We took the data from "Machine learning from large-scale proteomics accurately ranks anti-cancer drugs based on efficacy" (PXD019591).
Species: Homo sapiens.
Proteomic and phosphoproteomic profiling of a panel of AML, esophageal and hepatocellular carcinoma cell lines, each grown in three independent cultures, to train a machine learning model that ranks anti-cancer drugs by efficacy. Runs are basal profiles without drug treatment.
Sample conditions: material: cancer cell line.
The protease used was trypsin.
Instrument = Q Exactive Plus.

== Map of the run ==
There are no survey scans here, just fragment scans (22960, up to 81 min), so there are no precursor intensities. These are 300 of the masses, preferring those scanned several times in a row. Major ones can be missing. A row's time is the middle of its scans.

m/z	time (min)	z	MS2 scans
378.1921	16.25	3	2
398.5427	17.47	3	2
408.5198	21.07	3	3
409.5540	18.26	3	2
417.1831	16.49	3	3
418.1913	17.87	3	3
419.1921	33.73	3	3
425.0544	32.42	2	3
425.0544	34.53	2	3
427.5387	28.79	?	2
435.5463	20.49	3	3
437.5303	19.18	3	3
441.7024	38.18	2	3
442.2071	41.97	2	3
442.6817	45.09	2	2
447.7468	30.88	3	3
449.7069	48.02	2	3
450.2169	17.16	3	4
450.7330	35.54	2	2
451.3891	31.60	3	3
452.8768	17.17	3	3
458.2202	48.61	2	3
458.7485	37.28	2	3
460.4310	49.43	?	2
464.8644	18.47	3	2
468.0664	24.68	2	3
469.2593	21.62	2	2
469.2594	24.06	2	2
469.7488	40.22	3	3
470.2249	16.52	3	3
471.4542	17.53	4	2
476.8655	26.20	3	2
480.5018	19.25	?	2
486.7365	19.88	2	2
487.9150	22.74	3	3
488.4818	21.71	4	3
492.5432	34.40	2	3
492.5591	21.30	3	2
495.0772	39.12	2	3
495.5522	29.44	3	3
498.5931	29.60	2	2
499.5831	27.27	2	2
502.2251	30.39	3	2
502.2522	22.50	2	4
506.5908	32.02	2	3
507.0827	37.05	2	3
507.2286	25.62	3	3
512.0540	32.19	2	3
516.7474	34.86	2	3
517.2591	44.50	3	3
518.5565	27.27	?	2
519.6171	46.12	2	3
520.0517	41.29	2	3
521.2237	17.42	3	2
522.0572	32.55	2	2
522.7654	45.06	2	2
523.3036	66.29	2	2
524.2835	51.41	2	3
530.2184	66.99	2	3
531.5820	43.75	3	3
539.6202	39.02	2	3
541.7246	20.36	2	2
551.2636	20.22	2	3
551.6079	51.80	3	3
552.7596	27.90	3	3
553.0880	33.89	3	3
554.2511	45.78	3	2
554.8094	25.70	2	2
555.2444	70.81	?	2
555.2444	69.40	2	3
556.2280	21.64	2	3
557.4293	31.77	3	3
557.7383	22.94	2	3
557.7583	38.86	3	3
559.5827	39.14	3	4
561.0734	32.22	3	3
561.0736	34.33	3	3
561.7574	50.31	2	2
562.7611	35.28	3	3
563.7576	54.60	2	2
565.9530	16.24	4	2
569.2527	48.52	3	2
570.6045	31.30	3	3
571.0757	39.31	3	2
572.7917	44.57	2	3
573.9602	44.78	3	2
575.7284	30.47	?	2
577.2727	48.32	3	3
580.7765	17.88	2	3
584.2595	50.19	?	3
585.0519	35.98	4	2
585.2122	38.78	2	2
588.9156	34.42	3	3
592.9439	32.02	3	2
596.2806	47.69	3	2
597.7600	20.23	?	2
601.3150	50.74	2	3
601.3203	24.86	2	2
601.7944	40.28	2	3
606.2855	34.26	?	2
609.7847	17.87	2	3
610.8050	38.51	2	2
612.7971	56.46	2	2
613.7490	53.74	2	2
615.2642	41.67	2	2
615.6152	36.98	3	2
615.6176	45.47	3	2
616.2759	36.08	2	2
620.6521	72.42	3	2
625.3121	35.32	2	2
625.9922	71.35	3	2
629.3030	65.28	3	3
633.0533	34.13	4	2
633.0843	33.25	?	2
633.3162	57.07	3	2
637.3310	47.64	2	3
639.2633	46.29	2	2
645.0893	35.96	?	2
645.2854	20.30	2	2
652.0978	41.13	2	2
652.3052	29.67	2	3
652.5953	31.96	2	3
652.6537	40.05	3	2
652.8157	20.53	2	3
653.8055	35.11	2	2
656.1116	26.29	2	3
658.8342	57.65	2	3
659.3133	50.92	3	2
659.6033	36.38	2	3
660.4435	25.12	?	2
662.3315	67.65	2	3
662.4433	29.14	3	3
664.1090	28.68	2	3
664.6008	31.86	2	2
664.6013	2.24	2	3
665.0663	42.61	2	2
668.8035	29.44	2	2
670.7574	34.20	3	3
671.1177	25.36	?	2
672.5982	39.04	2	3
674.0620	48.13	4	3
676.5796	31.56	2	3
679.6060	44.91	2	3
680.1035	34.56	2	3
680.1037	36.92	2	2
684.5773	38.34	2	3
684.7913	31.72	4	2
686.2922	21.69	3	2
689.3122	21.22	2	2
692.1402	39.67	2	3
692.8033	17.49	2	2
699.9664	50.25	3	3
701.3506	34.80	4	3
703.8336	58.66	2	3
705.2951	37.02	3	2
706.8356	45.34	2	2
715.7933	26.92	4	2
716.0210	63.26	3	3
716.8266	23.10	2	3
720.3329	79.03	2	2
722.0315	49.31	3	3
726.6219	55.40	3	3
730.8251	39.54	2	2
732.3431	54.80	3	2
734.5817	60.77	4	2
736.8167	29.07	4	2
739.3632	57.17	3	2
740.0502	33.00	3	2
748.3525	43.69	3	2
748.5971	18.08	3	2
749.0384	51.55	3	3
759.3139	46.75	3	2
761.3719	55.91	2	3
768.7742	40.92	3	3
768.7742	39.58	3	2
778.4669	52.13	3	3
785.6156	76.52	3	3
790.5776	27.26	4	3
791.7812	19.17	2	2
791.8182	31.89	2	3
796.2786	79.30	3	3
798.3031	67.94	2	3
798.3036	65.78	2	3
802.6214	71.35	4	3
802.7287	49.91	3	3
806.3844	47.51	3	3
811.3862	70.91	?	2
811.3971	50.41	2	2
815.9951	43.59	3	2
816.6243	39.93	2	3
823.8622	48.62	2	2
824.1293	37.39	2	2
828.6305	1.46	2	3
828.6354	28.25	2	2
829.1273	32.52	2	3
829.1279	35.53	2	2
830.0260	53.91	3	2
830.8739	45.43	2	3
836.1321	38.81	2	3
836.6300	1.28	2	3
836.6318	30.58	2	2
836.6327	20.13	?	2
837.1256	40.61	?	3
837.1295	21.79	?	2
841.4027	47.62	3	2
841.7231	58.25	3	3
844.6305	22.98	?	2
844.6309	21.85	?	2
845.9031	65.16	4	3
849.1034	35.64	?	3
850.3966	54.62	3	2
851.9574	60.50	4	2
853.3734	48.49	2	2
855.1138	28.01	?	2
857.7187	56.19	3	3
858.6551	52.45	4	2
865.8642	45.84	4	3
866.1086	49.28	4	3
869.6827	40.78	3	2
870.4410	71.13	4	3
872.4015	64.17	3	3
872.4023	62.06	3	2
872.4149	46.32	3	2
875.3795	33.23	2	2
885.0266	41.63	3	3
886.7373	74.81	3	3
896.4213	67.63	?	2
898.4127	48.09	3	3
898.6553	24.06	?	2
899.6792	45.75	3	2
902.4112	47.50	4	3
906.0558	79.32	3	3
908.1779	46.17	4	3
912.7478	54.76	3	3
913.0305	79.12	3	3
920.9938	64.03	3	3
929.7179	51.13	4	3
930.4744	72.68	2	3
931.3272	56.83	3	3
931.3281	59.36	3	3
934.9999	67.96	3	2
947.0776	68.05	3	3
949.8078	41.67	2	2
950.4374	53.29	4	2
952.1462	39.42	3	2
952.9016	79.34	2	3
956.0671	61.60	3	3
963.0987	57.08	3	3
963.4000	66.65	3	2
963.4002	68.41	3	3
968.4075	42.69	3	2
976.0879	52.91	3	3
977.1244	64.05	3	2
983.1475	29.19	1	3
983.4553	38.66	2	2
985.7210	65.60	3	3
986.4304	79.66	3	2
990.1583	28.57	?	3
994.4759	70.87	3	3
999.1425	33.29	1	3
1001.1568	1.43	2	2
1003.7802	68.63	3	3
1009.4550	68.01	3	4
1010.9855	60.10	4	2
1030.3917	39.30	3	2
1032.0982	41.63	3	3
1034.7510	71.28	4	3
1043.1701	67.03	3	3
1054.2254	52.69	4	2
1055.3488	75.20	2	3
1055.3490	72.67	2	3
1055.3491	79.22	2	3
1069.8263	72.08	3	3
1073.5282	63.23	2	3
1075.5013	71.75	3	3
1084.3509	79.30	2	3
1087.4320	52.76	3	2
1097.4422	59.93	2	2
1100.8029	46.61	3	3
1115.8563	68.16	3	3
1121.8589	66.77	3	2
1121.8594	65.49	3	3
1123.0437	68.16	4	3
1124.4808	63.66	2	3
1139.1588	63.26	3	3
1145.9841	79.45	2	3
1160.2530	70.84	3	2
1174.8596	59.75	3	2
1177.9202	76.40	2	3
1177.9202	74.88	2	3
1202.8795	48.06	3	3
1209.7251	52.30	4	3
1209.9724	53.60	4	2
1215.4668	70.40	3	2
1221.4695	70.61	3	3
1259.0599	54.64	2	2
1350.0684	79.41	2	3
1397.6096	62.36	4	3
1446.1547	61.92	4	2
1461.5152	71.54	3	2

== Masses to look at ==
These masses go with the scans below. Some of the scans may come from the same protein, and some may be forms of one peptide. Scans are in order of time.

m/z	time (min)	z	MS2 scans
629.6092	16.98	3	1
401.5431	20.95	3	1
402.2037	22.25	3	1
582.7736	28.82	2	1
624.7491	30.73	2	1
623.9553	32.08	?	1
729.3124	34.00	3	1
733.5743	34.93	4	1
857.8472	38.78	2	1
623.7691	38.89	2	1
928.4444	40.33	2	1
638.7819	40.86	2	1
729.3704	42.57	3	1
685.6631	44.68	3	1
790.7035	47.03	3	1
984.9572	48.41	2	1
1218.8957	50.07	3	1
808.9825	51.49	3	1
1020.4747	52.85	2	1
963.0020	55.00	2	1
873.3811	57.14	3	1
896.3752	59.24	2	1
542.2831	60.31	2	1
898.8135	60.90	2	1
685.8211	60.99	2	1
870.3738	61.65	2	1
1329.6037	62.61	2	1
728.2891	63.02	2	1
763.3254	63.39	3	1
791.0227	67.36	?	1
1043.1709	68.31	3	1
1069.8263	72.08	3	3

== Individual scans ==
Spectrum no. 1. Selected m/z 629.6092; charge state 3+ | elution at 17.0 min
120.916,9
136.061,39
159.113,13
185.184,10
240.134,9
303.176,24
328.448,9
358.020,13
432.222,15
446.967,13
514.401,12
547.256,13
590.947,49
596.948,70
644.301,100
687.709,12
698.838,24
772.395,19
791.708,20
What each peak is: y2 +QR = 303.18, y3 +E = 432.22, y4 +D = 547.26, y5 +P = 644.30, y6 +K = 772.40, y12++ = 698.84, p-H3PO4+++ = 596.95
Peptide call: S(ph)VSHGSNHTQKPDEQR
Confidence: 45%
Alternative assignments: SVS(ph)HGSNHTQKPDEQR, 40%; anything else, 15%

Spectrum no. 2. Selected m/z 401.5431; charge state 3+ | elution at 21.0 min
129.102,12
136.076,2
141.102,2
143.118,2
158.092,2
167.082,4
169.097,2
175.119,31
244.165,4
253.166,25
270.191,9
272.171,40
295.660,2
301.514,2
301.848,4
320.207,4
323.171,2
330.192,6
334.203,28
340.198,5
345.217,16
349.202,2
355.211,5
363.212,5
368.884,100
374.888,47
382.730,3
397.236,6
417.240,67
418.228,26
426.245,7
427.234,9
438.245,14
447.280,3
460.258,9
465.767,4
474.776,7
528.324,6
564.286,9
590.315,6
What each peak is: y1 +R = 175.12, y2 +P = 272.17, b2 +LR = 270.19, b6++ = 334.20, b7++ +P = 382.73, y1-NH3 = 158.09, y4-H3PO4 = 438.25, y8-H3PO4++ = 418.23, b2-NH3 = 253.17, b8-H3PO4++ = 417.24, b9-H3PO4++ = 465.77, p-H3PO4+++ = 368.88
Peptide call: LRPSGRPS(ph)PR
Confidence: 99%
Alternative assignments: n/a

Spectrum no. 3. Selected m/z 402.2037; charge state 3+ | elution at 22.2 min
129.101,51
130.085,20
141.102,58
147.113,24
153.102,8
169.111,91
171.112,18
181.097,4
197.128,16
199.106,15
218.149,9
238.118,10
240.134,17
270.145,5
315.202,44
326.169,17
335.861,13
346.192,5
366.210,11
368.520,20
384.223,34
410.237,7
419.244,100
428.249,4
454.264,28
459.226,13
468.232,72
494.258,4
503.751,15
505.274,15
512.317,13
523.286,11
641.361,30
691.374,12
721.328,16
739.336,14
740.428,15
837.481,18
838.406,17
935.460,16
What each peak is: y1 +K = 147.11, y2 +A = 218.15, y3 +P = 315.20, y6 +EKS(ph) = 739.34, y7 +V = 838.41, y8 +P = 935.46, y8++ = 468.23, y9++ +A = 503.75, y10+++ +P = 368.52, b2 +TP = 199.11, b3 +A = 270.15, y1-H2O = 129.10, y1-NH3 = 130.09, y4-H3PO4 = 384.22, y5-H3PO4 = 512.32, y6-H3PO4 = 641.36, y6-H2O = 721.33, y7-H3PO4 = 740.43, y8-H3PO4 = 837.48, y8-H3PO4++ = 419.24, y8-H2O++ = 459.23, b2-H2O = 181.10, a2 = 171.11, PV internal = 197.13, PVE internal = 326.17, PVEK internal = 454.26, PAPVE internal = 494.26
Peptide call: TPAPVEKS(ph)PAK
Confidence: 99%
Alternative assignments: n/a

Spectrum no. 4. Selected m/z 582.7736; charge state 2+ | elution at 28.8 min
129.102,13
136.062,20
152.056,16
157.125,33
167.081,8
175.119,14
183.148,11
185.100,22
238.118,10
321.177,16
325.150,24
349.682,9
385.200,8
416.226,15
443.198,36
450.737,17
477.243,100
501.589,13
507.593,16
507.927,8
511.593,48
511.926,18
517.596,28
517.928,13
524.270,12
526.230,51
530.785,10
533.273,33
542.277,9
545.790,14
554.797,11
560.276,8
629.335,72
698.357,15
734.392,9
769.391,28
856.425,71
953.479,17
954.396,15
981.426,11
What each peak is: y1 +R = 175.12, y5 = 629.34, y8 +SAS(ph) = 954.40, y9++ +P = 526.23, y6-H3PO4 = 698.36, y6-H3PO4++ = 349.68, y7-H3PO4 = 769.39, y7-H3PO4++ = 385.20, y8-H3PO4 = 856.43, y9-H3PO4 = 953.48, y9-H3PO4++ = 477.24, a2 = 183.15
Peptide call: IPSAS(ph)PQTQR
Confidence: 99%
Alternative assignments: n/a

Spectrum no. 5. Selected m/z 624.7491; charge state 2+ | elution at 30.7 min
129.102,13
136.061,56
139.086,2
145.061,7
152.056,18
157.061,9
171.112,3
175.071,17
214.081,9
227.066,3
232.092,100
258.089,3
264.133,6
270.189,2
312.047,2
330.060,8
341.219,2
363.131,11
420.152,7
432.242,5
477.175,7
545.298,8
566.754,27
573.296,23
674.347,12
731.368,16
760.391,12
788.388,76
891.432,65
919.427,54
What each peak is: b2 +RL = 270.19, b5 +SSE = 573.30, b6 +T = 674.35, b7 +G = 731.37, b8 +G = 788.39, b9 +M = 919.43, y2-H3PO4 = 175.07, y3-H3PO4 = 232.09, y4-H3PO4 = 363.13, y5-H3PO4 = 420.15, y6-H3PO4 = 477.18, a8 = 760.39, a9 = 891.43, GS internal = 145.06
Peptide call: RLSSETGGMGSS(ph)
Confidence: 65%
Alternative assignments: RLSSETGGMGS(ph)S, 35%

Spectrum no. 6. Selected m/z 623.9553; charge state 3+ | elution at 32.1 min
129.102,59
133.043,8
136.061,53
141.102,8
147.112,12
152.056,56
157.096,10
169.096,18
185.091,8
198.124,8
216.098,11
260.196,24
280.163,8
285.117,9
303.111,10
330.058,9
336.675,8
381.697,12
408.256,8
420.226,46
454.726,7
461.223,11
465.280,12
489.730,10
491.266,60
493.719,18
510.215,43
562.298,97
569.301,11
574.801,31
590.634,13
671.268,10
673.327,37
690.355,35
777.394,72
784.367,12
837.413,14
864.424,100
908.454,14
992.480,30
What each peak is: y1 +K = 147.11, y2 +L = 260.20, y3 +C(cam) = 420.23, y4 +A = 491.27, y5 +A = 562.30, y6 +Q = 690.36, y7 +S = 777.39, y8 +S = 864.42, y10 +GA = 992.48, y1-H2O = 129.10, y6-NH3 = 673.33, b2-H3PO4 = 198.12, b4-H3PO4 = 408.26, b5-H3PO4 = 465.28, b11-H3PO4 = 837.41, b12-H3PO4 = 908.45, b12-H3PO4++ = 454.73, SQ internal = 216.10, AAC(cam) internal = 303.11, C(cam) immonium = 133.04
Peptide call: KS(ph)PLGGGGGSGASSQAAC(cam)LK
Confidence: 98%
Alternative assignments: n/a

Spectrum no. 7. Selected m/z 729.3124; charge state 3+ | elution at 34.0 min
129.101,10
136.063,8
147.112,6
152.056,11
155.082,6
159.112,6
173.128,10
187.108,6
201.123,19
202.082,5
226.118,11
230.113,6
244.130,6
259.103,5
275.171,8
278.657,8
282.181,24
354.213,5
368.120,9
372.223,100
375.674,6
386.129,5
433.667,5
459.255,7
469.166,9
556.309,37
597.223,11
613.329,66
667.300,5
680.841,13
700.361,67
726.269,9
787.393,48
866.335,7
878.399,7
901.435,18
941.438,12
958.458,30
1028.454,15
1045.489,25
What each peak is: y1 +K = 147.11, y3 +GA = 275.17, y4 +P = 372.22, y5 +S = 459.26, y6 +P = 556.31, y6++ = 278.66, y7 +G = 613.33, y8 +S = 700.36, y9 +S = 787.39, y10 +N = 901.44, y11 +G = 958.46, y12 +S = 1045.49, b2 +LS = 201.12, y1-H2O = 129.10, y4-H2O = 354.21, y11-NH3 = 941.44, y12-NH3 = 1028.45, b3-H2O = 282.18, b8-H2O = 866.34, a2 = 173.13, GP internal = 155.08, SV-CO internal = 159.11, SV internal = 187.11, NS internal = 202.08, PGA internal = 226.12, TQ internal = 230.11, SGN internal = 259.10
Peptide call: LSVSS(ph)NDTQESGNSSGPSPGAK
Confidence: 35%
Alternative assignments: LSVS(ph)SNDTQESGNSSGPSPGAK, 35%; LSVSSNDT(ph)QESGNSSGPSPGAK, 25%

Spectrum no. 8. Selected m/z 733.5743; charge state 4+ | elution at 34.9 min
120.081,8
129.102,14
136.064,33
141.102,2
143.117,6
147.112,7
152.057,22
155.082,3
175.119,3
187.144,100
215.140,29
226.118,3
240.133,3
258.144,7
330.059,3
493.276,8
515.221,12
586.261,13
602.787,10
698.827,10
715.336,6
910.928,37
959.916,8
What each peak is: y1 +K = 147.11, y4 +AFQ = 493.28, y10++ = 602.79, y12++ +PQ = 715.34, y17++ = 959.92, b2 +TL = 215.14, y1-H2O = 129.10, y2-NH3 = 258.14, y17-H3PO4++ = 910.93, a2 = 187.14, PG internal = 155.08, PQ internal = 226.12, F immonium = 120.08
Peptide call: TLEASSTEGHPGAPS(ph)PQHTDQTEAFQK
Confidence: 60%
Alternative assignments: anything else, 40%

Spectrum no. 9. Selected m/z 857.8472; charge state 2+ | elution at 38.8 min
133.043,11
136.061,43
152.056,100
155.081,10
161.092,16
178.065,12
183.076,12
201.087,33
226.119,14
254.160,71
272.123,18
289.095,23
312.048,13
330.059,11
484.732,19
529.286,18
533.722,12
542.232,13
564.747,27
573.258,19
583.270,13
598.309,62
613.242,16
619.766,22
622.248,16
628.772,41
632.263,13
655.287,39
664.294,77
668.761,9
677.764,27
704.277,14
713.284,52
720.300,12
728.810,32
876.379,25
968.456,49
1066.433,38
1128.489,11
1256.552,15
What each peak is: y2 +AA = 161.09, b2 +RP = 254.16, b4 +QF = 529.29, b9 = 1066.43, b9++ = 533.72, b11++ +C(cam)Q = 677.76, b12++ +A = 713.28, y3-H2O = 272.12, b5-H3PO4 = 598.31, b7-H2O = 876.38, b9-H3PO4 = 968.46, b9-H3PO4++ = 484.73, b10-H3PO4 = 1128.49, b10-H3PO4++ = 564.75, b11-H3PO4 = 1256.55, b11-H3PO4++ = 628.77, b11-H2O++ = 668.76, b12-H3PO4++ = 664.29, b12-H2O++ = 704.28, b13-H3PO4++ = 728.81, AE-H2O internal = 183.08, AE internal = 201.09, PQ internal = 226.12, C(cam)Q internal = 289.10, C(cam) immonium = 133.04
Peptide call: RPQFS(ph)PTGDC(cam)QAEAA
Confidence: 98%
Alternative assignments: n/a

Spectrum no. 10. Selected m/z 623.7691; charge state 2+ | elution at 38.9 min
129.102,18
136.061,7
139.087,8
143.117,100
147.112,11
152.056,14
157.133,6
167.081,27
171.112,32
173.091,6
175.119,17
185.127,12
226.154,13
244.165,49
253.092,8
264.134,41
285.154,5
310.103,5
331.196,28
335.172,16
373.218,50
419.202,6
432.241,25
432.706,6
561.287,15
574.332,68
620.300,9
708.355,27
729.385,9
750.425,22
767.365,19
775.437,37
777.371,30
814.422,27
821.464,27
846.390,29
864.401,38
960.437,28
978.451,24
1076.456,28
What each peak is: y1 +K = 147.11, y2 +P = 244.17, y3 +S = 331.20, y4 +T = 432.24, y5 +E = 561.29, y6 +F = 708.36, b2 +GL = 171.11, b3 +N = 285.15, y1-H2O = 129.10, y2-H2O = 226.15, y7-H3PO4 = 777.37, y8-H3PO4 = 864.40, y8-H3PO4++ = 432.71, y9-H3PO4 = 978.45, a2 = 143.12
Peptide call: GLNSS(ph)FETSPK
Confidence: 90%
Alternative assignments: GLNS(ph)SFETSPK, 5%

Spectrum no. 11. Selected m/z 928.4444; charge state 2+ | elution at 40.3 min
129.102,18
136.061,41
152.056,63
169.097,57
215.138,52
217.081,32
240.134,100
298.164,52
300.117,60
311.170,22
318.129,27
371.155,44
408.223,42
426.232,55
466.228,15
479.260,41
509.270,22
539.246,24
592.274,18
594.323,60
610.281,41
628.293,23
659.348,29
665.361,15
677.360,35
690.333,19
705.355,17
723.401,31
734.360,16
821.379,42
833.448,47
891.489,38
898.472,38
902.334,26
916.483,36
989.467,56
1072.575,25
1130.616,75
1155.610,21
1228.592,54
What each peak is: y2 +PV = 215.14, y7 = 821.38, y9 +PA = 989.47, y12 +PAA = 1228.59, y15++ +PAA = 734.36, b2 +SE = 217.08, b3 +T = 318.13, b7 = 628.29, y7-H3PO4 = 723.40, y9-H3PO4 = 891.49, y12-H3PO4 = 1130.62, b3-H2O = 300.12, b4-H2O = 371.16, b6-H2O = 539.25, b7-H2O = 610.28, AP internal = 169.10, APA internal = 240.13, APAA internal = 311.17, PAAPA internal = 408.22, PAEK internal = 426.23, PAPAE internal = 466.23, PAAPAA internal = 479.26, PAPAEK internal = 594.32
Peptide call: SETAPAAPAAPAPAEKT(ph)PV
Confidence: 90%
Alternative assignments: n/a

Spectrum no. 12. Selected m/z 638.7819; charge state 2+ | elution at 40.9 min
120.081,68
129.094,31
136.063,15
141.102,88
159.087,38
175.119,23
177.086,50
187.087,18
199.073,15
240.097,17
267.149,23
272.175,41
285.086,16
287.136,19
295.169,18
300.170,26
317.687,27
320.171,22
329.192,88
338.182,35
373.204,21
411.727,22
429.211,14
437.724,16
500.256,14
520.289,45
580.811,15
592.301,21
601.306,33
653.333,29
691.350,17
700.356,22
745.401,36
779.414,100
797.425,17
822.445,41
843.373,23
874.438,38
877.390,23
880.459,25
What each peak is: y2 +SA = 177.09, b3 +SLH = 338.18, b7 = 843.37, y3-H2O = 287.14, b3-H2O = 320.17, b5-H3PO4 = 520.29, b7-H3PO4 = 745.40, b7-H3PO4++ = 373.20, b8-H3PO4 = 874.44, b8-H3PO4++ = 437.72
Peptide call: SLHLS(ph)PQEQSA
Confidence: 98%
Alternative assignments: n/a

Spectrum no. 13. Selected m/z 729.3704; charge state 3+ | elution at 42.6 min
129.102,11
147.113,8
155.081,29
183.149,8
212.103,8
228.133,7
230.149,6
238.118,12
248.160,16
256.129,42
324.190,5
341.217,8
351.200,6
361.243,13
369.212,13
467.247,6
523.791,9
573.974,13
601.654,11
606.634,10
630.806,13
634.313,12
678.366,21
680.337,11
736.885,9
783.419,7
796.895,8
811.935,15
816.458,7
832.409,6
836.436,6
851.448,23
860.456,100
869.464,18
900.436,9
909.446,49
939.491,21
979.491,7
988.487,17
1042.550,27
What each peak is: y1 +K = 147.11, y2 +T = 248.16, y3 +L = 361.24, y7 = 816.46, y9 +PE = 1042.55, y14++ = 796.90, y15++ +A = 832.41, y17++ +PG = 909.45, y19++ +GT = 988.49, b4 = 369.21, y1-H2O = 129.10, y2-H2O = 230.15, y15-H3PO4++ = 783.42, y16-H3PO4++ = 811.94, y17-H3PO4++ = 860.46, y17-H2O++ = 900.44, y19-H3PO4++ = 939.49, b4-H2O = 351.20, b12-H3PO4++ = 523.79, a2 = 183.15, a4 = 341.22, PG internal = 155.08, QV internal = 228.13, PGT-H2O internal = 238.12, PGT internal = 256.13
Peptide call: IPGTPGAGGRLS(ph)PENNQVLTK
Confidence: 99%
Alternative assignments: n/a

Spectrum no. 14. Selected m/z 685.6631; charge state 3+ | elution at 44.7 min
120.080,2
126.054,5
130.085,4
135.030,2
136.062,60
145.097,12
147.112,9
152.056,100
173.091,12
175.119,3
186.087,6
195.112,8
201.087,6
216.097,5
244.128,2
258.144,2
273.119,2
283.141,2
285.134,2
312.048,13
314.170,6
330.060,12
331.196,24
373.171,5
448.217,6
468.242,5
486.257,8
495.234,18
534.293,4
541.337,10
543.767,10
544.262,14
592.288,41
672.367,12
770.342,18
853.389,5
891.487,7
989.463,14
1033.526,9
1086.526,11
What each peak is: y1 +K = 147.11, y7 = 770.34, b2 +TA = 173.09, b3 +A = 244.13, b4 +E = 373.17, b5 +L = 486.26, y1-NH3 = 130.09, y7-H3PO4 = 672.37, b5-H2O = 468.24, a2 = 145.10
Peptide call: TAAELLQSQGSQAGGS(ph)QTLK
Confidence: 60%
Alternative assignments: TAAELLQSQGSQAGGSQT(ph)LK, 30%

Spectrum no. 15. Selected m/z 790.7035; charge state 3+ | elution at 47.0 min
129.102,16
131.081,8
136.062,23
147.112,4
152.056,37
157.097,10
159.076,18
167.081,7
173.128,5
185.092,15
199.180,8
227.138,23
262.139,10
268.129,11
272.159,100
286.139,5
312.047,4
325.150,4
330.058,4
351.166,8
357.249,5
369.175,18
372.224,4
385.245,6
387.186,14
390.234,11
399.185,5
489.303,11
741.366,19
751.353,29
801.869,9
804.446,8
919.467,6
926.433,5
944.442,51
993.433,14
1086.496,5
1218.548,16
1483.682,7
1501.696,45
What each peak is: y1 +K = 147.11, y2 +D = 262.14, y3 +K = 390.23, y4 +V = 489.30, y7 +ESV = 804.45, y8 +D = 919.47, y18++ = 993.43, b2 +SA = 159.08, b3 +I = 272.16, b4 +I = 385.25, y1-H2O = 129.10, y3-H2O = 372.22, y11-H3PO4 = 1218.55, y14-H3PO4 = 1501.70, y14-H3PO4++ = 751.35, y15-H3PO4++ = 801.87, y18-H3PO4++ = 944.44, a2 = 131.08, a4 = 357.25, PS-CO internal = 157.10, PS-H2O internal = 167.08, PS internal = 185.09, PST-H2O internal = 268.13, PST internal = 286.14, PSTT internal = 387.19, PSVD internal = 399.19
Peptide call: SAIIPSTTPSVDS(ph)DDESVVKDK
Confidence: 80%
Alternative assignments: SAIIPSTTPS(ph)VDSDDESVVKDK, 20%

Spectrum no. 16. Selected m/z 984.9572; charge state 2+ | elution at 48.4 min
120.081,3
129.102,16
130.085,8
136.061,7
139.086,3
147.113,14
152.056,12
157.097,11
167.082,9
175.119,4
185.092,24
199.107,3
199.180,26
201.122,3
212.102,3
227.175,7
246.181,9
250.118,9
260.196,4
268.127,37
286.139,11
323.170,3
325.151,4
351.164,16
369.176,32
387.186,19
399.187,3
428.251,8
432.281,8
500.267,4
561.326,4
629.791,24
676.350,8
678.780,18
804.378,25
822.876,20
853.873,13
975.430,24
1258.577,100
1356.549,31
What each peak is: y1 +K = 147.11, y2 +V = 246.18, y4 +SV = 432.28, y5 +E = 561.33, y6 +D = 676.35, y12 = 1356.55, y12++ = 678.78, b2 +II = 227.18, y1-H2O = 129.10, y1-NH3 = 130.09, y9-H3PO4 = 975.43, y12-H3PO4 = 1258.58, y12-H3PO4++ = 629.79, y16-H3PO4++ = 822.88, a2 = 199.18, PS-CO internal = 157.10, PS-H2O internal = 167.08, PS internal = 185.09, TP internal = 199.11, PST-H2O internal = 268.13, PST internal = 286.14, PSTT internal = 387.19, PSVD internal = 399.19
Peptide call: IIPSTTPSVDS(ph)DDESVVK
Confidence: 75%
Alternative assignments: IIPSTTPS(ph)VDSDDESVVK, 15%

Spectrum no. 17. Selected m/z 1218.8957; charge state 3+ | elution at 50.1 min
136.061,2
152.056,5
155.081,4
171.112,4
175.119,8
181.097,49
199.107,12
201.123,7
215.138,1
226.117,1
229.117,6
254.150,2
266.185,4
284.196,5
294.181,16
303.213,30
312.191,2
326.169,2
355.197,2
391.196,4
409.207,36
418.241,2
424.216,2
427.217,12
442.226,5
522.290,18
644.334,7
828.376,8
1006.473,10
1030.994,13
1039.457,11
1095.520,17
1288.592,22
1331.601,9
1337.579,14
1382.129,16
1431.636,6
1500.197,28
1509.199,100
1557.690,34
What each peak is: y1 +R = 175.12, y2 +K = 303.21, y3 +D = 418.24, y5 +PE = 644.33, y23++ = 1337.58, b2 +DL = 229.12, b3 +P = 326.17, b4 +T = 427.22, y18-H3PO4++ = 1030.99, y19-H3PO4++ = 1095.52, y23-H3PO4++ = 1288.59, y28-H3PO4++ = 1509.20, b4-H2O = 409.21, b5-H2O = 522.29, a2 = 201.12, PG internal = 155.08, PT-CO internal = 171.11, PT-H2O internal = 181.10, PT internal = 199.11, TI internal = 215.14, PGV internal = 254.15, LPT-H2O internal = 294.18, LPT internal = 312.19, PGVT internal = 355.20, PGVTS internal = 442.23
Peptide call: DLPTIPGVTSPSSDEPPMEASQSHLRNS(ph)PEDKR
Confidence: 70%
Alternative assignments: DLPTIPGVTSPSSDEPPMEASQS(ph)HLRNSPEDKR, 10%; DLPTIPGVTSPSSDEPPMEAS(ph)QSHLRNSPEDKR, 5%

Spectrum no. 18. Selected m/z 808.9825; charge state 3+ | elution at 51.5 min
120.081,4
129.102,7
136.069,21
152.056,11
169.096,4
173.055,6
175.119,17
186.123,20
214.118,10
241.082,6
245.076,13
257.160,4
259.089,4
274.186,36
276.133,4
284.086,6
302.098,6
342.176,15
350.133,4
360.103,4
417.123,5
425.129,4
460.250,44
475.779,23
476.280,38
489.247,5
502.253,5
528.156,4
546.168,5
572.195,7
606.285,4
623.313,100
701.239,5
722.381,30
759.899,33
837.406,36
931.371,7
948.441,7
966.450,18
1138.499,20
What each peak is: y1 +R = 175.12, y2 +V = 274.19, y4 +GE = 460.25, y5 +Y = 623.31, y6 +V = 722.38, y7 +D = 837.41, y8 +E = 966.45, y10 +GD = 1138.50, b2 +NV = 214.12, b3 +Q = 342.18, b4 +F = 489.25, y2-NH3 = 257.16, y5-NH3 = 606.29, y8-H2O = 948.44, b8-H3PO4 = 931.37, a2 = 186.12, GD internal = 173.06, DE internal = 245.08, QF internal = 276.13, EGD-H2O internal = 284.09, EGD internal = 302.10, YGE internal = 350.13, DED internal = 360.10, GDED internal = 417.12, F immonium = 120.08
Peptide call: NVQFES(ph)DEEEGDEDVYGEVR
Confidence: 99%
Alternative assignments: n/a

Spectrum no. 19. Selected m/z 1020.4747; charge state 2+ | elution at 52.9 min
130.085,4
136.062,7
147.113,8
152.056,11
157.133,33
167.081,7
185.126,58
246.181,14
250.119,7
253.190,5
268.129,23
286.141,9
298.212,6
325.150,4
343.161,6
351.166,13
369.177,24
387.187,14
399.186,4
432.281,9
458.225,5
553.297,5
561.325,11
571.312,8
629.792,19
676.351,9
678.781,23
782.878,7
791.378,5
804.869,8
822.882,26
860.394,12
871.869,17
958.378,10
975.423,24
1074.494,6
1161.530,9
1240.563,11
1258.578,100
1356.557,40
What each peak is: y1 +K = 147.11, y2 +V = 246.18, y4 +SV = 432.28, y5 +E = 561.33, y6 +D = 676.35, y7 +D = 791.38, y8 +S(ph) = 958.38, y12 = 1356.56, y12++ = 678.78, y16++ = 871.87, b2 +AI = 185.13, b3 +I = 298.21, y1-NH3 = 130.09, y8-H3PO4 = 860.39, y9-H3PO4 = 975.42, y10-H3PO4 = 1074.49, y11-H3PO4 = 1161.53, y12-H3PO4 = 1258.58, y12-H3PO4++ = 629.79, y16-H3PO4++ = 822.88, a2 = 157.13, PST-H2O internal = 268.13, PST internal = 286.14, PSTT internal = 387.19, PSVD internal = 399.19
Peptide call: AIIPSTTPSVDS(ph)DDESVVK
Confidence: 99%
Alternative assignments: n/a

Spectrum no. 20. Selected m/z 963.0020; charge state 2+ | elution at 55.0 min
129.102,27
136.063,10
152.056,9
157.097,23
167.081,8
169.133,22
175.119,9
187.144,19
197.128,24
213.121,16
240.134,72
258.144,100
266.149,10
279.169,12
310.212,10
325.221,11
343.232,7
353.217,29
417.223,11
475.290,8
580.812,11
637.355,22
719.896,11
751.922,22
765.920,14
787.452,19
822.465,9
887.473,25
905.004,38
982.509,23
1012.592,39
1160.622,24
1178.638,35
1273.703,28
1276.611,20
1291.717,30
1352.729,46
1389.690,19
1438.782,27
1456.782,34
What each peak is: y2 +IF = 279.17, y4 +PV = 475.29, b2 +GV = 157.10, b3 +T = 258.14, b9 = 1012.59, y13-H3PO4 = 1456.78, b3-H2O = 240.13, b4-H2O = 353.22, b13-H3PO4 = 1352.73, a2 = 129.10, PV-CO internal = 169.13, PV internal = 197.13, PVI internal = 310.21, PYR internal = 417.22
Peptide call: GVTIPYRPKPSSS(ph)PVIF
Confidence: 60%
Alternative assignments: GVTIPYRPKPSS(ph)SPVIF, 20%; GVTIPYRPKPS(ph)SSPVIF, 10%

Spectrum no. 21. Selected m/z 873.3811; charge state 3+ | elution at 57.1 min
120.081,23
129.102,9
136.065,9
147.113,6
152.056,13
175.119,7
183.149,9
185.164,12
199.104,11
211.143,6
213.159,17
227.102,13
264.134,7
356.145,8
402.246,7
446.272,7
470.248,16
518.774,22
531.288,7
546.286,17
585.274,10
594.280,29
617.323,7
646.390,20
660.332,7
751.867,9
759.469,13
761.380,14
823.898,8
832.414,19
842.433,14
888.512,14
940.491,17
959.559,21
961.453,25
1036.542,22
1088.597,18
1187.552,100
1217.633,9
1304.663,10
What each peak is: y1 +R = 175.12, y4 +AGV = 402.25, y5 +E = 531.29, y6 +E = 660.33, y7 +T = 761.38, y8 +A = 832.41, y9 +E = 961.45, y11 +PE = 1187.55, y11++ = 594.28, y11-H2O++ = 585.27, LP-CO internal = 183.15, LP internal = 211.14, PE internal = 227.10, PEE internal = 356.15, F immonium = 120.08
Peptide call: DSSC(cam)KT(ph)PEVSFLPEEATEEAGVR
Confidence: 40%
Alternative assignments: DSSC(cam)KTPEVS(ph)FLPEEATEEAGVR, 20%; DSS(ph)C(cam)KTPEVSFLPEEATEEAGVR, 15%; DS(ph)SC(cam)KTPEVSFLPEEATEEAGVR, 15%

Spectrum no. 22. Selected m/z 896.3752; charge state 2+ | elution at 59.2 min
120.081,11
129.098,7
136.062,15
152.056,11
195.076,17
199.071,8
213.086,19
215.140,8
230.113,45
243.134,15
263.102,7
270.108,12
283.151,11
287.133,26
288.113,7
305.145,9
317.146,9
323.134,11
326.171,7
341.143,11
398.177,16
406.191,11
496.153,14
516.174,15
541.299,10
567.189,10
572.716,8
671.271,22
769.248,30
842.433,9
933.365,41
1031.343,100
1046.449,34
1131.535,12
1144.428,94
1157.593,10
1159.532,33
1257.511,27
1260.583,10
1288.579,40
What each peak is: y3 +QSA = 305.15, y4 +T = 406.19, b4 = 496.15, b5 +A = 567.19, b7 +SD = 769.25, b9 +FD = 1031.34, b9++ = 516.17, b10 +L = 1144.43, b10++ = 572.72, b11 +L = 1257.51, y3-H2O = 287.13, b3-H3PO4 = 283.15, b4-H3PO4 = 398.18, b7-H3PO4 = 671.27, b9-H3PO4 = 933.37, b10-H3PO4 = 1046.45, b11-H3PO4 = 1159.53, b12-H3PO4 = 1288.58, LE-CO internal = 215.14, TQ internal = 230.11, LE internal = 243.13, DF internal = 263.10, TQS internal = 317.15, F immonium = 120.08
Peptide call: RGS(ph)DASDFDLLETQSA
Confidence: 99%
Alternative assignments: n/a

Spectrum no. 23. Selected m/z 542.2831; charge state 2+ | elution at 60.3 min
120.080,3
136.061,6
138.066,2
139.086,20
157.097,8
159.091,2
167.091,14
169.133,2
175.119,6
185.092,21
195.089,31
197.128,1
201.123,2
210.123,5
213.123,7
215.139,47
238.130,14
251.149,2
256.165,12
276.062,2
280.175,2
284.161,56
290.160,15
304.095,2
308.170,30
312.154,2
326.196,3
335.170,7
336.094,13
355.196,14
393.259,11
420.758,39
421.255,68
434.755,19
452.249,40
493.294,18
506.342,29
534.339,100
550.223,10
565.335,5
What each peak is: y2 +PV = 215.14, y5 +PAS(ph) = 550.22, b2 +HG = 195.09, b3 +L = 308.17, b4 +L = 421.26, b5 +L = 534.34, y2-H2O = 197.13, y3-H3PO4 = 284.16, y4-H3PO4 = 355.20, y5-H3PO4 = 452.25, y6-H3PO4 = 565.34, b3-H2O = 290.16, b9-H3PO4++ = 434.76, a2 = 167.09, a3 = 280.18, a4 = 393.26, a5 = 506.34, p-H3PO4++ = 493.29, PAS(ph) internal = 336.09
Peptide call: HGLLLPAS(ph)PV
Confidence: 99%
Alternative assignments: n/a

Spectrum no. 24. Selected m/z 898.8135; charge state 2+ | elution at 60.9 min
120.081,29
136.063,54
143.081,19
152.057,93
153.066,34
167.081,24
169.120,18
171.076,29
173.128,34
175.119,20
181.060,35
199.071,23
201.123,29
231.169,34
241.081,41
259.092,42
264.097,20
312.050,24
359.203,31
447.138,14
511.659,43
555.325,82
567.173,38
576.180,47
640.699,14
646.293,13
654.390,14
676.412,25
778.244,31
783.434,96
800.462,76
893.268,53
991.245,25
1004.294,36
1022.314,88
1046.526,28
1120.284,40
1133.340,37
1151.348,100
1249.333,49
What each peak is: y2 +VI = 231.17, b9 = 991.25, b10 +E = 1120.28, b11 +E = 1249.33, b6-H2O = 576.18, b8-H3PO4 = 778.24, b9-H3PO4 = 893.27, b10-H3PO4 = 1022.31, b11-H3PO4 = 1151.35, F immonium = 120.08
Peptide call: FGDC(cam)GGS(ph)DDEEESTVI
Confidence: 90%
Alternative assignments: n/a

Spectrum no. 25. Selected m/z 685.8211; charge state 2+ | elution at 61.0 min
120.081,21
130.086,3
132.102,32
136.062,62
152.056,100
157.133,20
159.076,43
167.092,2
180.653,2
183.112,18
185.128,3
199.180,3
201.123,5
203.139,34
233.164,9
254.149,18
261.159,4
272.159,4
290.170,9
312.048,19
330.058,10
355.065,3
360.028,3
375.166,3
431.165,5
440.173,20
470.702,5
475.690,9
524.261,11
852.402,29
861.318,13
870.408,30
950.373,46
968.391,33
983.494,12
What each peak is: y1 +I = 132.10, y2 +A = 203.14, y3 +S = 290.17, b2 +LF = 261.16, b9 = 968.39, y2-H2O = 185.13, y3-H2O = 272.16, b5-H3PO4 = 524.26, b8-H2O++ = 440.17, b9-H3PO4 = 870.41, b9-H2O = 950.37, b9-H2O++ = 475.69, b10-H3PO4 = 983.49, a2 = 233.16, SA internal = 159.08, LS-H2O internal = 183.11, LS internal = 201.12, F immonium = 120.08
Peptide call: LFGHS(ph)STSALSAI
Confidence: 60%
Alternative assignments: LFGHSS(ph)TSALSAI, 25%; LFGHSST(ph)SALSAI, 10%

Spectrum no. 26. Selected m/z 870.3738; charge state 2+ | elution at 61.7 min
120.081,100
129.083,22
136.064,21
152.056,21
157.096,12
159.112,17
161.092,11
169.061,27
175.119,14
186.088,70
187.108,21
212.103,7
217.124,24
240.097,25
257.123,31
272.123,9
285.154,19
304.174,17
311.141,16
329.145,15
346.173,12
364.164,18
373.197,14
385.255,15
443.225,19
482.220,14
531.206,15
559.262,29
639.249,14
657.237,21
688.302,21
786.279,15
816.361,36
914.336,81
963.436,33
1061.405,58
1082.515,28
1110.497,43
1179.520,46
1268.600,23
What each peak is: y2 +AA = 161.09, y4 +GQ = 346.17, b2 +RF = 304.17, b5 +S(ph)AD = 657.24, b6 +E = 786.28, b7 +Q = 914.34, b8 +F = 1061.41, b8++ = 531.21, y3-NH3 = 272.12, y4-NH3 = 329.15, b3-H3PO4 = 373.20, b5-H3PO4 = 559.26, b6-H3PO4 = 688.30, b7-H3PO4 = 816.36, b8-H3PO4 = 963.44, b8-H3PO4++ = 482.22, b9-H3PO4 = 1110.50, b10-H2O++ = 639.25, VG internal = 157.10, SV-CO internal = 159.11, GQ internal = 186.09, SV internal = 187.11, GQA internal = 257.12, VGQ internal = 285.15, F immonium = 120.08
Peptide call: RFS(ph)ADEQFFSVGQAA
Confidence: 99%
Alternative assignments: n/a

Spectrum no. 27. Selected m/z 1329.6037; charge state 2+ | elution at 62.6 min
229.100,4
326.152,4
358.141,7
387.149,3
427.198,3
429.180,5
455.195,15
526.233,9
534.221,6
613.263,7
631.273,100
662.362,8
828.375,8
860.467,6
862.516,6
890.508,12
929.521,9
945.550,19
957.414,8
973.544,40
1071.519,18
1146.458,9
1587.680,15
What each peak is: y5 = 534.22, y6 +P = 631.27, y11 = 1146.46, y16 = 1587.68, b9 = 1071.52, y6-H2O = 613.26, b6-H3PO4 = 662.36, b8-H3PO4 = 860.47, b9-H3PO4 = 973.54, PM internal = 229.10, PPM internal = 326.15, PME internal = 358.14, PSSD internal = 387.15, PMEA internal = 429.18, EPPM internal = 455.20, PPMEA internal = 526.23
Peptide call: T(ph)PPRDLPTIPGVTSPSSDEPPMEAS
Confidence: 85%
Alternative assignments: anything else, 15%

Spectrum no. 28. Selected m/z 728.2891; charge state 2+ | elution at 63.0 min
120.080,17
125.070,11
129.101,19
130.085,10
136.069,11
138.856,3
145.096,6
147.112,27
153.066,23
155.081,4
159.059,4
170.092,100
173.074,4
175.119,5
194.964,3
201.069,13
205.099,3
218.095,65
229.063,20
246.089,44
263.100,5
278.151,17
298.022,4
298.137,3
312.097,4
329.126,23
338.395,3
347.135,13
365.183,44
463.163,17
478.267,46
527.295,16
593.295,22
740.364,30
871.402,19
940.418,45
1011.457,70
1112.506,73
What each peak is: y1 +K = 147.11, y2 +M = 278.15, y3 +S = 365.18, y4 +L = 478.27, y5 +D = 593.30, y6 +F = 740.36, y7 +M = 871.40, b2 +NM = 246.09, b3 +T = 347.14, y1-H2O = 129.10, y1-NH3 = 130.09, y8-H3PO4 = 940.42, y9-H3PO4 = 1011.46, y10-H3PO4 = 1112.51, b2-NH3 = 229.06, b3-H2O = 329.13, a2 = 218.10, FD internal = 263.10, F immonium = 120.08
Peptide call: NMTAS(ph)MFDLSMK
Confidence: 99%
Alternative assignments: n/a

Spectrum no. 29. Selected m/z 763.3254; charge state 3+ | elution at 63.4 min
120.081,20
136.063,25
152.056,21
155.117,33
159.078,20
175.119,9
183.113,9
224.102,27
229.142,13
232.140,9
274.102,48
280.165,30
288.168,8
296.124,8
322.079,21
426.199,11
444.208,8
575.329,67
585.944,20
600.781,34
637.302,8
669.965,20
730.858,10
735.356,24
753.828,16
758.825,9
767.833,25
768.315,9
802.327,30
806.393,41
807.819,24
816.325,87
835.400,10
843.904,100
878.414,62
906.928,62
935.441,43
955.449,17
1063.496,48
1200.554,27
What each peak is: y1 +R = 175.12, y2 +G = 232.14, y5 +PFV = 575.33, y5++ = 288.17, y6 +C(cam) = 735.36, y7 +A = 806.39, y8 +E = 935.44, y9 +Q = 1063.50, y10 +H = 1200.55, y10++ = 600.78, y12++ +FL = 730.86, y14++ +PE = 843.90, y17+++ +PGS(ph) = 669.97, y15-H3PO4++ = 878.41, y16-H3PO4++ = 906.93, y17-H3PO4++ = 955.45, b2-H3PO4 = 183.11, b3-H3PO4 = 280.17, PGS(ph) internal = 322.08, F immonium = 120.08
Peptide call: S(ph)LPGS(ph)PEFLHQEAC(cam)PFVGR
Confidence: 99%
Alternative assignments: n/a

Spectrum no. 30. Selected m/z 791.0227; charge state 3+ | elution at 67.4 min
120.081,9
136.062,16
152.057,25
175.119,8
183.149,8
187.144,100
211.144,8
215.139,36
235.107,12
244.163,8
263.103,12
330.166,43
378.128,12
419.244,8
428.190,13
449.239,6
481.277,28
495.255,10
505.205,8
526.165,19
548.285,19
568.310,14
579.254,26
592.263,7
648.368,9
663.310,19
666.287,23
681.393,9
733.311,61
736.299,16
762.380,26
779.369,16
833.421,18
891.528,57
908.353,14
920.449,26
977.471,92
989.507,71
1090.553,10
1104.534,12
What each peak is: y1 +R = 175.12, y3 +LM = 419.24, y4 +E = 548.29, y5 +D = 663.31, y6 +V = 762.38, y7 +A = 833.42, y8 +S = 920.45, y9 +G = 977.47, y10 +L = 1090.55, b4 = 526.17, b6 +PL = 736.30, b8 +GD = 908.35, b9++ +T = 505.21, b4-H3PO4 = 428.19, b12-H3PO4++ = 592.26
Peptide call: RS(ph)SDPLGDTASNLGSAVDELMR
Confidence: 60%
Alternative assignments: RSS(ph)DPLGDTASNLGSAVDELMR, 40%

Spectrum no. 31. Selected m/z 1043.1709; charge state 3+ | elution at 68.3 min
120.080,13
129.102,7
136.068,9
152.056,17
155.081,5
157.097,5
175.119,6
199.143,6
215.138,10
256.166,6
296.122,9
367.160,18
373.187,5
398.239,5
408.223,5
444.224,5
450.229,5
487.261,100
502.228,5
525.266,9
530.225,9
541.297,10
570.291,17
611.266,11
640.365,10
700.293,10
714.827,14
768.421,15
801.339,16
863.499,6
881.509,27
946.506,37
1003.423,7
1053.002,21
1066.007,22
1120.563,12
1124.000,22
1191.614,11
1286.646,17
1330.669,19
What each peak is: y1 +R = 175.12, y5 = 487.26, y9 = 1003.42, y14++ = 714.83, y22++ = 1124.00, b2 +VV = 199.14, b6 = 541.30, b7 +V = 640.37, b8 +Q = 768.42, b9 +L = 881.51, y14-H3PO4 = 1330.67, b9-H2O = 863.50, GV-CO internal = 129.10, PG internal = 155.08, GV internal = 157.10, TL internal = 215.14, PPGD internal = 367.16, GVQL internal = 398.24, PPGDY internal = 530.23, F immonium = 120.08
Peptide call: VVLGDGVQLPPGDYSTTPGGTLFSTT(ph)PGGTR
Confidence: 70%
Alternative assignments: VVLGDGVQLPPGDYSTTPGGTLFS(ph)TTPGGTR, 15%; VVLGDGVQLPPGDYSTTPGGTLFST(ph)TPGGTR, 5%

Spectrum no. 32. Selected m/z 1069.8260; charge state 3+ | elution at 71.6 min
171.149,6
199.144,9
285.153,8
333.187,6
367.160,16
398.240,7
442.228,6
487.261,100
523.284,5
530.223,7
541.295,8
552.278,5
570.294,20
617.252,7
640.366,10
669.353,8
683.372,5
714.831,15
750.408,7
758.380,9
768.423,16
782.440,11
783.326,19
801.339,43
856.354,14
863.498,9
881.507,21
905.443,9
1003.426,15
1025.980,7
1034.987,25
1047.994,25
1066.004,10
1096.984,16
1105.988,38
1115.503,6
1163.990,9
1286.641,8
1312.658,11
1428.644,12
What each peak is: y3 +GTR = 333.19, y5 +PG = 487.26, y8 +STT(ph) = 856.35, y9 +F = 1003.43, y14 = 1428.64, y14++ = 714.83, y22++ = 1163.99, b2 +VV = 199.14, b6 = 541.30, b7 +V = 640.37, b8 +Q = 768.42, b9 +L = 881.51, y6-H3PO4 = 570.29, y8-H3PO4 = 758.38, y9-H3PO4 = 905.44, b6-H2O = 523.28, b8-H2O = 750.41, b9-H2O = 863.50, a2 = 171.15, GVQ internal = 285.15, PPGD internal = 367.16, GVQL internal = 398.24, PPGDY internal = 530.22, PPGDYS internal = 617.25
Peptide call: VVLGDGVQLPPGDYSTT(ph)PGGTLFSTT(ph)PGGTR
Confidence: 40%
Alternative assignments: VVLGDGVQLPPGDYS(ph)TTPGGTLFSTT(ph)PGGTR, 25%; VVLGDGVQLPPGDYST(ph)TPGGTLFSTT(ph)PGGTR, 10%; VVLGDGVQLPPGDY(ph)STTPGGTLFSTT(ph)PGGTR, 10%; anything else, 15%

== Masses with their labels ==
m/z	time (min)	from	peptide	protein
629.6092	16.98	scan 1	S(ph)VSHGSNHTQKPDEQR (site uncertain)	PRRC2C
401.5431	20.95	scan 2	LRPSGRPS(ph)PR	POM121C
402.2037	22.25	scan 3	TPAPVEKS(ph)PAK	H1-5
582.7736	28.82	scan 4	IPSAS(ph)PQTQR	MAP3K1
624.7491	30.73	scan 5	RLSSETGGMGSS(ph) (site uncertain)	PCBP2
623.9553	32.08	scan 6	KS(ph)PLGGGGGSGASSQAAC(cam)LK	MSL1
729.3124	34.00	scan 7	LSVSS(ph)NDTQESGNSSGPSPGAK (site uncertain)	ARFGEF1
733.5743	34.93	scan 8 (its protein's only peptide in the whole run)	TLEASSTEGHPGAPS(ph)PQHTDQTEAFQK (uncertain)	PDXDC1, if the peptide is right (rests on one peptide)
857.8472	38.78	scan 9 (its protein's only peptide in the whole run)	RPQFS(ph)PTGDC(cam)QAEAA	HEATR3 (rests on one peptide)
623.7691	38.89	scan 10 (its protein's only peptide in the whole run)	GLNSS(ph)FETSPK (site uncertain)	VRK3 (rests on one peptide)
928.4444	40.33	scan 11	SETAPAAPAAPAPAEKT(ph)PV	H1-4
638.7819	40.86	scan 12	SLHLS(ph)PQEQSA	DSN1
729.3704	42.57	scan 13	IPGTPGAGGRLS(ph)PENNQVLTK	TAF12
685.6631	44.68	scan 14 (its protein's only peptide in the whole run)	TAAELLQSQGSQAGGS(ph)QTLK (site uncertain)	SEPTIN6 (rests on one peptide)
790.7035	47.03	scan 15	SAIIPSTTPSVDS(ph)DDESVVKDK (site uncertain)	RAB11FIP1
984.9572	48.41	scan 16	IIPSTTPSVDS(ph)DDESVVK (site uncertain)	RAB11FIP1
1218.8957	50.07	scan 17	DLPTIPGVTSPSSDEPPMEASQSHLRNS(ph)PEDKR (site uncertain)	EIF4EBP1
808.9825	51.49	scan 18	NVQFES(ph)DEEEGDEDVYGEVR	SNRNP200
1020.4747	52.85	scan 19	AIIPSTTPSVDS(ph)DDESVVK	RAB11FIP1
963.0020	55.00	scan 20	GVTIPYRPKPSSS(ph)PVIF (site uncertain)	PCBP2
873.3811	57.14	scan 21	DSSC(cam)KT(ph)PEVSFLPEEATEEAGVR (site uncertain)	SCAF1
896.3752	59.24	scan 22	RGS(ph)DASDFDLLETQSA	MACF1
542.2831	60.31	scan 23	HGLLLPAS(ph)PV	PABIR1
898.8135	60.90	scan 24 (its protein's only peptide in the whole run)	FGDC(cam)GGS(ph)DDEEESTVI	DNTTIP2 (rests on one peptide)
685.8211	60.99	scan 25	LFGHS(ph)STSALSAI (site uncertain)	HUWE1
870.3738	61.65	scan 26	RFS(ph)ADEQFFSVGQAA	PHKA2
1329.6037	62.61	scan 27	T(ph)PPRDLPTIPGVTSPSSDEPPMEAS	EIF4EBP1
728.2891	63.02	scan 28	NMTAS(ph)MFDLSMK	RAB11FIP1 (or a close relative)
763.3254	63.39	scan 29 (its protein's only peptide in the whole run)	S(ph)LPGS(ph)PEFLHQEAC(cam)PFVGR	TESK2 (rests on one peptide)
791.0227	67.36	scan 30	RS(ph)SDPLGDTASNLGSAVDELMR (site uncertain)	HUWE1
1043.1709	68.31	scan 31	VVLGDGVQLPPGDYSTTPGGTLFSTT(ph)PGGTR (site uncertain)	EIF4EBP1
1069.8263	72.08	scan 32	VVLGDGVQLPPGDYSTT(ph)PGGTLFSTT(ph)PGGTR (site uncertain)	EIF4EBP1

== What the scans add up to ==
- Scans 5 and 20: 2 peptides of Poly(rC)-binding protein 2 (PCBP2, Q15366). These scans cover residues 177-193 and 354-365 of its 365 residues.
- Scans 15, 16, 19 and 28: 4 peptides of Rab11 family-interacting protein 1 (RAB11FIP1, Q6WKZ4). These scans cover residues 152-163 and 190-211 of its 1283 residues. 1 of the peptides could also come from a close relative.
- Scans 17, 27, 31 and 32: 3 peptides of Eukaryotic translation initiation factor 4E-binding protein 1 (EIF4EBP1, Q13541). These scans cover residues 21-51 and 70-106 of its 118 residues.
- Scans 25 and 30: 2 peptides of E3 ubiquitin-protein ligase HUWE1 (HUWE1, Q7Z6Z7). These scans cover residues 647-668 and 3112-3124 of its 4374 residues.